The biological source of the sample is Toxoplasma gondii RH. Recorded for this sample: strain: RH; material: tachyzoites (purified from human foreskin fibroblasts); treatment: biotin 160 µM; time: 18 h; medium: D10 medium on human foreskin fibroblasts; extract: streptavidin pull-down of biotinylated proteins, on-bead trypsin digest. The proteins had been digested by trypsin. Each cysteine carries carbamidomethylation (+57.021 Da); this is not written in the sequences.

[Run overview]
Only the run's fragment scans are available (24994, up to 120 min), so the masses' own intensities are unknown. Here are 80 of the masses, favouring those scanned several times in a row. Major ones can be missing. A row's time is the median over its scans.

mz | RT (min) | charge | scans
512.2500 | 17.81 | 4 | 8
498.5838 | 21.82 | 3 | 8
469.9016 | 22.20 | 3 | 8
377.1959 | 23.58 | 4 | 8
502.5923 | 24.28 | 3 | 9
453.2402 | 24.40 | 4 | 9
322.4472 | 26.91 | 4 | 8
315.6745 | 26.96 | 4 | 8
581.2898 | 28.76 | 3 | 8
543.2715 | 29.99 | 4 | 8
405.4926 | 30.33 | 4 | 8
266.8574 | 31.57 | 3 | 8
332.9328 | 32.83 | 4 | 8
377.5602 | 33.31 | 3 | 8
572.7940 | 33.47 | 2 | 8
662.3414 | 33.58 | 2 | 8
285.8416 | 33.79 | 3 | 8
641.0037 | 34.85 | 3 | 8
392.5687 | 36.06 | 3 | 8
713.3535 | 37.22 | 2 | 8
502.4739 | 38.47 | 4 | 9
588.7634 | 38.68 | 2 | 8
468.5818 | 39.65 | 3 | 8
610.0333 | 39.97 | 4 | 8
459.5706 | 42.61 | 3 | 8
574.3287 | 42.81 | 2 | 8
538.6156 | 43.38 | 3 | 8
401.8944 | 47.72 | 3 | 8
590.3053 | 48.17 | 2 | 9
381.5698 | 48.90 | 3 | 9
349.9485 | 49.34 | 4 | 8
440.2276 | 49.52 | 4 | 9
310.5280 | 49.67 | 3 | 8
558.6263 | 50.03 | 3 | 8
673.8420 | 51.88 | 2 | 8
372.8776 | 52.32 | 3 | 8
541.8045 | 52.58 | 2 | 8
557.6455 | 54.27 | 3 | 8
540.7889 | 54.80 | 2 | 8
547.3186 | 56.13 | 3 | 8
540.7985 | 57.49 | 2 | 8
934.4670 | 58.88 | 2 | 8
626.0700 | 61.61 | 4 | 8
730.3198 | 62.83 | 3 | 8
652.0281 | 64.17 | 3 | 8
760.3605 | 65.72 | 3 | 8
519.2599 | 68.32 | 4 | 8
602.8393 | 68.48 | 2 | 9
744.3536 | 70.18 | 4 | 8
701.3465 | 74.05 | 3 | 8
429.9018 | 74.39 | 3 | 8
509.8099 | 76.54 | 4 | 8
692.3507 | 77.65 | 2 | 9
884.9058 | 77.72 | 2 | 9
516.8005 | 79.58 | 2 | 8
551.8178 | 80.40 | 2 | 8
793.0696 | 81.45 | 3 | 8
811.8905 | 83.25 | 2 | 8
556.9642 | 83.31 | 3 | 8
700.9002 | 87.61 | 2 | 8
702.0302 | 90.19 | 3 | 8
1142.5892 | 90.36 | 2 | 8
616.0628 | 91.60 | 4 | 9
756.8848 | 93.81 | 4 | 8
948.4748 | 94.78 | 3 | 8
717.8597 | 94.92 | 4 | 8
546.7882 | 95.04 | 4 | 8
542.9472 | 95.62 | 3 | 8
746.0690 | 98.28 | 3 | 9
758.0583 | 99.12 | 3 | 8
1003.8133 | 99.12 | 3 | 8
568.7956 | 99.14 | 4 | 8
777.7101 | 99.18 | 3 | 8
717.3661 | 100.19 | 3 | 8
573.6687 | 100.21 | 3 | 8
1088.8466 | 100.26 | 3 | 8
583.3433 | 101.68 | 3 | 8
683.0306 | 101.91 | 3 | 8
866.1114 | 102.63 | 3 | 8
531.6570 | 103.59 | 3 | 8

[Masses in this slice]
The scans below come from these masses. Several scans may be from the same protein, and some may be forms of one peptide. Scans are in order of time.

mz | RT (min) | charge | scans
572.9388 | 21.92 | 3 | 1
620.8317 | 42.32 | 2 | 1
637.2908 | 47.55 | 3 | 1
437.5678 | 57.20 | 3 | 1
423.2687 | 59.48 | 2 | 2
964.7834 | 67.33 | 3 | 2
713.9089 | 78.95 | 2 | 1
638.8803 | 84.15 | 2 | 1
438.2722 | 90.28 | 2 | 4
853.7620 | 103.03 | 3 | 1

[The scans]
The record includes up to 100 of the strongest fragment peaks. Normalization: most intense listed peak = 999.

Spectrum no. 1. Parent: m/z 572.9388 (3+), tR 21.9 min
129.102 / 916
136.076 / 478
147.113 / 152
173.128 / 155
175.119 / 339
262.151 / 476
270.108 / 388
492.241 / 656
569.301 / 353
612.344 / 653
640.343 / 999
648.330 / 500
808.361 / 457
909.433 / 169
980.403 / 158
Suggested sequence: RPVESAPGDCGVTESR
P(correct): 0.99
From: Sec7 domain-containing protein (BN1205_069320, V4ZFZ2)
Interpreted peaks:
- 175.119: y1
- 262.151: y2
- 492.241: y4
- 648.330: y6
- 808.361: y7
- 980.403: y9
- 569.301: b5
- 640.343: b6
- 909.433: b9
- 612.344: a6
- 270.108: int PGD

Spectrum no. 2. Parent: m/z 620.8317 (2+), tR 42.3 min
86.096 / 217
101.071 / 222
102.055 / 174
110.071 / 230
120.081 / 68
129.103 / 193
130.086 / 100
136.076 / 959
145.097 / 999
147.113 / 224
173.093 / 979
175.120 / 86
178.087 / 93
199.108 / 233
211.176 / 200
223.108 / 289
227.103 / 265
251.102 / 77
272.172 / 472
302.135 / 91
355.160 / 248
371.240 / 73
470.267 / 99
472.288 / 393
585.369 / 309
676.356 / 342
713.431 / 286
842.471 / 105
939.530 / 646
Suggested sequence: TAEPEQLTVPR
P(correct): 0.99
From: Coatomer subunit beta (Q9U4N3)
Interpreted peaks:
- 175.120: y1
- 272.172: y2
- 371.240: y3
- 472.288: y4
- 585.369: y5
- 713.431: y6
- 842.471: y7
- 939.530: y8
- 470.267: y8 2+
- 173.093: b2
- 302.135: b3
- 145.097: a2
- 199.108: int EP-CO
- 227.103: int EP
- 355.160: int PEQ
- 86.096: imm(L/I)
- 101.071: imm(Q)
- 102.055: imm(E)

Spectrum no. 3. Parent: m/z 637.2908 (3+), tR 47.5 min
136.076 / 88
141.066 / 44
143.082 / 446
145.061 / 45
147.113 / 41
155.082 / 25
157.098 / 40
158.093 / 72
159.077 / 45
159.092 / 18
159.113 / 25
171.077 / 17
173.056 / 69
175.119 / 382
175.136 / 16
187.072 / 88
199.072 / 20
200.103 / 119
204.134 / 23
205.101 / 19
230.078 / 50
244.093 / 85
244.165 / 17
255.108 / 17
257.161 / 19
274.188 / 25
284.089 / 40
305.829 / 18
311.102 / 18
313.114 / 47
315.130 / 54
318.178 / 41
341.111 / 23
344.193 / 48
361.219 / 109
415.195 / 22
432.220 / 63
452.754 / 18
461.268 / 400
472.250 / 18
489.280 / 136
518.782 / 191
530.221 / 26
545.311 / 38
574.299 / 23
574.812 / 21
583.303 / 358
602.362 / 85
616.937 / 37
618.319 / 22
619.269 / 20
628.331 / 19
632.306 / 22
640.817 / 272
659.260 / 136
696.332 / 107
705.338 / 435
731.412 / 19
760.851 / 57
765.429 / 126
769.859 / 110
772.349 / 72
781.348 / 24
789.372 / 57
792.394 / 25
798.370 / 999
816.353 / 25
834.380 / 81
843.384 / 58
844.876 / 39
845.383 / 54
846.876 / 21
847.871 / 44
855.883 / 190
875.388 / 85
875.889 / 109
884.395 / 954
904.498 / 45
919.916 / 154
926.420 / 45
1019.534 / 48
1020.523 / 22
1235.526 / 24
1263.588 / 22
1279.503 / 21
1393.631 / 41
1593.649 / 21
Suggested sequence: AAGDGEEDEDRYLQSVR
P(correct): 0.99
From: Coatomer subunit beta (Q9U4N3)
Interpreted peaks:
- 175.119: y1
- 274.188: y2
- 361.219: y3
- 489.280: y4
- 602.362: y5
- 765.429: y6
- 461.268: y7 2+
- 518.782: y8 2+
- 583.303: y9 2+
- 640.817: y10 2+
- 705.338: y11 2+
- 769.859: y12 2+
- 798.370: y13 2+
- 855.883: y14 2+
- 884.395: y15 2+
- 919.916: y16 2+
- 143.082: b2
- 200.103: b3
- 315.130: b4
- 158.093: y1-NH3
- 257.161: y2-NH3
- 344.193: y3-NH3
- 472.250: y4-NH3
- 904.498: y7-NH3
- 452.754: y7-NH3 2+
- 1019.534: y8-NH3
- 574.299: y9-H2O 2+
- 1263.588: y10-NH3
- 632.306: y10-NH3 2+
- 696.332: y11-H2O 2+
- 760.851: y12-H2O 2+
- 789.372: y13-H2O 2+
- 846.876: y14-H2O 2+
- 875.388: y15-H2O 2+
- 875.889: y15-NH3 2+
- 145.061: int GD-CO
- 159.077: int GE-CO
- 173.056: int GD
- 187.072: int GE
- 230.078: int GDG
- 244.093: int AGD
- 136.076: imm(Y)

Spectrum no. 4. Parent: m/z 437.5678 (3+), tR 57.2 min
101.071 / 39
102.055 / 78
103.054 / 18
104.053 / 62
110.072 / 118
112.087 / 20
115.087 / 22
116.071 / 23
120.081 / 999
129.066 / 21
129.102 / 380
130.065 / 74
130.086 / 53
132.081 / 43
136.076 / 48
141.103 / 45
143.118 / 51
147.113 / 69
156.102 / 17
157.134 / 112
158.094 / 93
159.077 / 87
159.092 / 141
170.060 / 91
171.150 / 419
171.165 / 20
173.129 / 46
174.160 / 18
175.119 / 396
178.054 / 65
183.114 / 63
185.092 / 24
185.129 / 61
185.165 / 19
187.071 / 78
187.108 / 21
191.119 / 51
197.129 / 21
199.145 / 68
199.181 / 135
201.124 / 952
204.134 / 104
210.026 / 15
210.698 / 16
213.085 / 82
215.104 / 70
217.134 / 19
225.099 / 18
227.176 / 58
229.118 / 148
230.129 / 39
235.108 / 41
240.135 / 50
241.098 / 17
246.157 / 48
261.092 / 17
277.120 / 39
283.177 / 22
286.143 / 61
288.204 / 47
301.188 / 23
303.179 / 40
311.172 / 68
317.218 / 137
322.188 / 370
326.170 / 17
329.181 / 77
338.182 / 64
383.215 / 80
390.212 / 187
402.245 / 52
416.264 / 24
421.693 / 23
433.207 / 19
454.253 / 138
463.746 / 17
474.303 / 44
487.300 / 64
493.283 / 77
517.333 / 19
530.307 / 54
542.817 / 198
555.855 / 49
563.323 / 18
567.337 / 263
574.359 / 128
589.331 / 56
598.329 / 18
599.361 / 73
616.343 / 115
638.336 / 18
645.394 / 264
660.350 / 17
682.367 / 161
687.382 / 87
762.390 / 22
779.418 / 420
Suggested sequence: VVDAFPDLAHAR
P(correct): 0.99
From: a variant or close relative of Coatomer subunit beta (Q9U4N3)
Interpreted peaks:
- 175.119: y1
- 246.157: y2
- 383.215: y3
- 454.253: y4
- 567.337: y5
- 682.367: y6
- 779.418: y7
- 390.212: y7 2+
- 463.746: y8 2+
- 199.145: b2
- 158.094: y1-NH3
- 762.390: y7-NH3
- 171.150: a2
- 286.143: int VDA
- 322.188: int LAH
- 326.170: int PDL
- 433.207: int VDAF
- 110.072: imm(H)
- 112.087: imm(R-NH3)
- 120.081: imm(F)

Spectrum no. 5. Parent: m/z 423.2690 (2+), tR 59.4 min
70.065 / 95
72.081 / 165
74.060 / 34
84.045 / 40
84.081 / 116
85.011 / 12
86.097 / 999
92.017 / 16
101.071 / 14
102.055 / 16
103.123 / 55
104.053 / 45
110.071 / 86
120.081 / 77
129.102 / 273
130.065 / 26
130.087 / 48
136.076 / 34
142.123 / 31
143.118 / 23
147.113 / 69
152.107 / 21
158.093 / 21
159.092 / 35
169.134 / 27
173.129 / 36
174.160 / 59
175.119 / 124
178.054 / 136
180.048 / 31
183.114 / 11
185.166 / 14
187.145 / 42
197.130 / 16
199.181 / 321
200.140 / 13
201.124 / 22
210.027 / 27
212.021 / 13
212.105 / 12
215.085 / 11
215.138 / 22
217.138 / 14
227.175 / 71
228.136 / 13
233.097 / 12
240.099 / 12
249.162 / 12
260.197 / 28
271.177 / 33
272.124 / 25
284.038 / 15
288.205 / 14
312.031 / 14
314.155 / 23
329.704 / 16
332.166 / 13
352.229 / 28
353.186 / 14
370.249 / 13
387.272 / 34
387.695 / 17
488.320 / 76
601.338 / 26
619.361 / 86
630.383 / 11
Suggested sequence: LLMTVIR
P(correct): 0.98
From: Coatomer subunit beta (Q9U4N3)
Interpreted peaks:
- 175.119: y1
- 288.205: y2
- 387.272: y3
- 488.320: y4
- 619.361: y5
- 227.175: b2
- 158.093: y1-NH3
- 271.177: y2-NH3
- 370.249: y3-NH3
- 199.181: a2
- 173.129: int TV-CO
- 183.114: int TV-H2O
- 201.124: int TV
- 215.085: int MT-H2O
- 233.097: int MT
- 314.155: int MTV-H2O
- 332.166: int MTV
- 72.081: imm(V)
- 74.060: imm(T)
- 86.097: imm(L/I)
- 104.053: imm(M)

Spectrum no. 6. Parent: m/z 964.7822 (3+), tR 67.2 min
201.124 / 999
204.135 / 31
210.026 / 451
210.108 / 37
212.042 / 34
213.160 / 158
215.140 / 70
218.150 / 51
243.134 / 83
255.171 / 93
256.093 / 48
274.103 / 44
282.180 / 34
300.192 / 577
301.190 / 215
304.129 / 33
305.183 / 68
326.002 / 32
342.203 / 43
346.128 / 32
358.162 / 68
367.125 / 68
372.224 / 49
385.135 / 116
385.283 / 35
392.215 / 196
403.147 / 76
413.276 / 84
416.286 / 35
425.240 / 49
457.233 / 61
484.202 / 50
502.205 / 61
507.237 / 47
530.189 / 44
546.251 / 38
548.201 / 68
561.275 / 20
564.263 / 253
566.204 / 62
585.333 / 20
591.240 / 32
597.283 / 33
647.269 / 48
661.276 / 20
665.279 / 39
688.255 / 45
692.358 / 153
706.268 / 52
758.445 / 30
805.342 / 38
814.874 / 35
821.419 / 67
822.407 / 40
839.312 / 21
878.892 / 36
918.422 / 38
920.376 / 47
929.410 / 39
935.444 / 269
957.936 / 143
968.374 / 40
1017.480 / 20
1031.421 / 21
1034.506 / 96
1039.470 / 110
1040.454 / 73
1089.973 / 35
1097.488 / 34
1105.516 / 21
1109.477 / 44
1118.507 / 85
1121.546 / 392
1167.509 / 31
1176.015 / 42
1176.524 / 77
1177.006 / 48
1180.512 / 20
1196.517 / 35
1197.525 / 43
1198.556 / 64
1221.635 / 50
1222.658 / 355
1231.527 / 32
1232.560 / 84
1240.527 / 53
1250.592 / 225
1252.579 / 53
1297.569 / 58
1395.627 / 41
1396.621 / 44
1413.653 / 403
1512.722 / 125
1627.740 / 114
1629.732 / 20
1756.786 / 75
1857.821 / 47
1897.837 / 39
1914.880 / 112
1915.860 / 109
Suggested sequence: TVVLEDGTYGTEDVYESVNEKGDSSAK
P(correct): 0.99
From: Coatomer subunit beta (Q9U4N3)
Interpreted peaks:
- 218.150: y2
- 305.183: y3
- 392.215: y4
- 507.237: y5
- 564.263: y6
- 692.358: y7
- 935.444: y9
- 1034.506: y10
- 1121.546: y11
- 561.275: y11 2+
- 1250.592: y12
- 1413.653: y13
- 1512.722: y14
- 1627.740: y15
- 1756.786: y16
- 878.892: y16 2+
- 1857.821: y17
- 929.410: y17 2+
- 1914.880: y18
- 957.936: y18 2+
- 1039.470: y19 2+
- 1089.973: y20 2+
- 1118.507: y21 2+
- 1176.015: y22 2+
- 1240.527: y23 2+
- 201.124: b2
- 300.192: b3
- 413.276: b4
- 546.251: y6-H2O
- 918.422: y9-NH3
- 1232.560: y12-H2O
- 1395.627: y13-H2O
- 1396.621: y13-NH3
- 1897.837: y18-NH3
- 1167.509: y22-NH3 2+
- 1231.527: y23-H2O 2+
- 282.180: b3-H2O
- 1017.480: b10-H2O
- 385.283: a4
- 213.160: int VL
- 215.140: int LE-CO
- 243.134: int LE
- 256.093: int DGT-H2O
- 274.103: int DGT
- 342.203: int VLE
- 358.162: int LED
- 403.147: int EDGT
- 457.233: int VLED
- 1176.524: y22 2+ M+1

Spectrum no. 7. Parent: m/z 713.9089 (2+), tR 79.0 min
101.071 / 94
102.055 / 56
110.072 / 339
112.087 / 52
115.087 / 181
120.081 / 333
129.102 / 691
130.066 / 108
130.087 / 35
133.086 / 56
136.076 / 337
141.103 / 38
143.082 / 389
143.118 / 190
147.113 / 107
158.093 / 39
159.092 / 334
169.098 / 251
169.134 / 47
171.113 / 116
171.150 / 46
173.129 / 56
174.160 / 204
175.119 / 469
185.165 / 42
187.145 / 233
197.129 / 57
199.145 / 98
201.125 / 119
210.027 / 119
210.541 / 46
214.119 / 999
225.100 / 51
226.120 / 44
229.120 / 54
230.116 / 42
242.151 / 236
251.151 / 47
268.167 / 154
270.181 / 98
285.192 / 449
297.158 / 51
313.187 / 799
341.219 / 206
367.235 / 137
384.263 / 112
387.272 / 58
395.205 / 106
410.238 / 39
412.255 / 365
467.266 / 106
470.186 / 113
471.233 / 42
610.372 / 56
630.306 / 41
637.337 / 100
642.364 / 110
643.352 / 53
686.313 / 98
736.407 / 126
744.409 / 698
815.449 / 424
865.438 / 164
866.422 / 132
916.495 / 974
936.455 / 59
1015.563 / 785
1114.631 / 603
Suggested sequence: AAAVVVTAPMELVR
P(correct): 0.99
From: Carrier superfamily protein (BN1205_003460, B6KH56)
Interpreted peaks:
- 175.119: y1
- 387.272: y3
- 744.409: y6
- 815.449: y7
- 916.495: y8
- 1015.563: y9
- 1114.631: y10
- 143.082: b2
- 214.119: b3
- 313.187: b4
- 412.255: b5
- 158.093: y1-NH3
- 115.087: a2
- 285.192: a4
- 384.263: a5
- 141.103: int AP-CO
- 143.118: int AV-CO
- 169.098: int AP
- 171.113: int AV
- 171.150: int VV-CO
- 173.129: int VT-CO
- 199.145: int VV
- 201.125: int VT
- 242.151: int AAV
- 270.181: int AVV
- 341.219: int AAVV
- 102.055: imm(E)
- 112.087: imm(R-NH3)

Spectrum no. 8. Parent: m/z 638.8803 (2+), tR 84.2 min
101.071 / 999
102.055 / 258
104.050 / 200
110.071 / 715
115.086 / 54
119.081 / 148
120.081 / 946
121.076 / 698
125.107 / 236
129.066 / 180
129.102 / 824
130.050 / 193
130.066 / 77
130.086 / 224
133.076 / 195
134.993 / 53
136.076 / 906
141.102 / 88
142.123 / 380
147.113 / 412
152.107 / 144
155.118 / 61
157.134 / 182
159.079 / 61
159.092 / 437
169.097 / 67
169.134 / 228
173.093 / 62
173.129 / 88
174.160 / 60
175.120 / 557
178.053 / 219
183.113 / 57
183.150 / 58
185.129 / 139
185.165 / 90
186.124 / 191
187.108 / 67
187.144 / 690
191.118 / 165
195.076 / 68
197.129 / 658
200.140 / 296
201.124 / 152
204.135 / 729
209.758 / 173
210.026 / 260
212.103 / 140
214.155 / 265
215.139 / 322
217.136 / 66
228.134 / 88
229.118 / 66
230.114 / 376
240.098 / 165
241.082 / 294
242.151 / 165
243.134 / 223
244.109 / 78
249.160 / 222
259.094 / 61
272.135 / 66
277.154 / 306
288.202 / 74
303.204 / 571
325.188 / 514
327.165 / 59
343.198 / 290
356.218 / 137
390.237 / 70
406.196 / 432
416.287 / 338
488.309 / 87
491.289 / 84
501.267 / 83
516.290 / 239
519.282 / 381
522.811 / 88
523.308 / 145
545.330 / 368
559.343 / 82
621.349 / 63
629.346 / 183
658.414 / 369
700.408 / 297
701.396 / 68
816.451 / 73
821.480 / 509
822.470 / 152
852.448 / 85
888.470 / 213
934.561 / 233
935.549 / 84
Suggested sequence: LTQLYLEIVGK
P(correct): 0.99
From: Coatomer subunit beta (Q9U4N3)
Interpreted peaks:
- 147.113: y1
- 204.135: y2
- 303.204: y3
- 416.287: y4
- 545.330: y5
- 658.414: y6
- 821.480: y7
- 934.561: y8
- 215.139: b2
- 343.198: b3
- 129.102: y1-H2O
- 130.086: y1-NH3
- 186.124: y2-H2O
- 187.108: y2-NH3
- 522.811: y9-H2O 2+
- 197.129: b2-H2O
- 325.188: b3-H2O
- 187.144: a2
- 356.218: int LEI
- 390.237: int LYL
- 406.196: int YLE
- 519.282: int LYLE
- 101.071: imm(Q)
- 102.055: imm(E)
- 136.076: imm(Y)

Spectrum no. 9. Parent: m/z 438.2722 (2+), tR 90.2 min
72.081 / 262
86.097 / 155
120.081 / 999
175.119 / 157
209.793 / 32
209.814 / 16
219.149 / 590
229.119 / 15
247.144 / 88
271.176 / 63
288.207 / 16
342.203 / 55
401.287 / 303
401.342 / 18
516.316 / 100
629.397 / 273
Suggested sequence: FVLDLLR
P(correct): 0.50
Also possible: FVIDLLR (confidence 0.50)
Mass alone cannot separate the I and L versions.
From: Coatomer subunit beta (Q9U4N3)
Interpreted peaks under the best match:
- 175.119: y1
- 288.207: y2
- 401.287: y3
- 516.316: y4
- 629.397: y5
- 247.144: b2
- 271.176: y2-NH3
- 219.149: a2
- 229.119: int LD
- 342.203: int LDL
- 72.081: imm(V)
- 86.097: imm(L/I)
- 120.081: imm(F)

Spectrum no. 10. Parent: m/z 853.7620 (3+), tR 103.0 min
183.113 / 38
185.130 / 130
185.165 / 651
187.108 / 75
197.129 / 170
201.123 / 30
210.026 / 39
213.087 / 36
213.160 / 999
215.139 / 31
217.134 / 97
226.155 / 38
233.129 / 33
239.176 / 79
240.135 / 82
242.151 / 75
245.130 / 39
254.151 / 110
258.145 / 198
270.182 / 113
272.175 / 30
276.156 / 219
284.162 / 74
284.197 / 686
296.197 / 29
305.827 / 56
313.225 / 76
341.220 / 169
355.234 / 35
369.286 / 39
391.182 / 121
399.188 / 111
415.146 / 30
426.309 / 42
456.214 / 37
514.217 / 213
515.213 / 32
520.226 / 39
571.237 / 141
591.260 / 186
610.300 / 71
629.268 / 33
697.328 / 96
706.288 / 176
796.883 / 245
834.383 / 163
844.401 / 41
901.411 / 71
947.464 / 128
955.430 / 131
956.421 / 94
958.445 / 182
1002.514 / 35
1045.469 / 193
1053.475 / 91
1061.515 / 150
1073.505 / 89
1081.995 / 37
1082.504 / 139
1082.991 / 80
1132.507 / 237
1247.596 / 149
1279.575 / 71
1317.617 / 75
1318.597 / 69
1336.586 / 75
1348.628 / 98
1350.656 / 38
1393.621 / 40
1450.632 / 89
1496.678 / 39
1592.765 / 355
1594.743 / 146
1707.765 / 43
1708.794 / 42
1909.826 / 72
Suggested sequence: VLALGPVSDDPFTWNLKDAEDEK
P(correct): 0.99
From: Coatomer subunit beta (Q9U4N3)
Interpreted peaks:
- 276.156: y2
- 391.182: y3
- 520.226: y4
- 591.260: y5
- 706.288: y6
- 834.383: y7
- 947.464: y8
- 1061.515: y9
- 1247.596: y10
- 1348.628: y11
- 1592.765: y13
- 796.883: y13 2+
- 1707.765: y14
- 1909.826: y16
- 955.430: y16 2+
- 1053.475: y18 2+
- 1081.995: y19 2+
- 213.160: b2
- 284.197: b3
- 258.145: y2-H2O
- 185.165: a2
- 185.130: int LA
- 187.108: int VS
- 197.129: int PV
- 213.087: int DP
- 217.134: int PF-CO
- 242.151: int ALG
- 245.130: int PF
- 254.151: int GPV
- 284.162: int PVS
- 355.234: int LALG
- 399.188: int PVSD
- 415.146: int SDDP
- 514.217: int PVSDD

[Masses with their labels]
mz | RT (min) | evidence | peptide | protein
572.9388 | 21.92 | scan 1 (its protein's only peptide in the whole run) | RPVESAPGDCGVTESR | Sec7 domain-containing protein (V4ZFZ2) (rests on one peptide)
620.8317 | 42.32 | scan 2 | TAEPEQLTVPR | Coatomer subunit beta (Q9U4N3)
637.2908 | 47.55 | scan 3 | AAGDGEEDEDRYLQSVR | Coatomer subunit beta (Q9U4N3)
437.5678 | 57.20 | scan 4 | VVDAFPDLAHAR | a variant or close relative of Coatomer subunit beta (Q9U4N3)
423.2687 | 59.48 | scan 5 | LLMTVIR | Coatomer subunit beta (Q9U4N3)
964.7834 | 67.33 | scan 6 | TVVLEDGTYGTEDVYESVNEKGDSSAK | Coatomer subunit beta (Q9U4N3)
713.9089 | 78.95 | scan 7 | AAAVVVTAPMELVR | Carrier superfamily protein (B6KH56)
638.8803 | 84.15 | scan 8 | LTQLYLEIVGK | Coatomer subunit beta (Q9U4N3)
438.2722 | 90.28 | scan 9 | FVLDLLR (I or L uncertain) | Coatomer subunit beta (Q9U4N3)
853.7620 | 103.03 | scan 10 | VLALGPVSDDPFTWNLKDAEDEK | Coatomer subunit beta (Q9U4N3)

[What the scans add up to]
- Scans 2, 3, 4, 5, 6, 8, 9 and 10: 8 peptides of Coatomer subunit beta (Q9U4N3) or of its close relatives.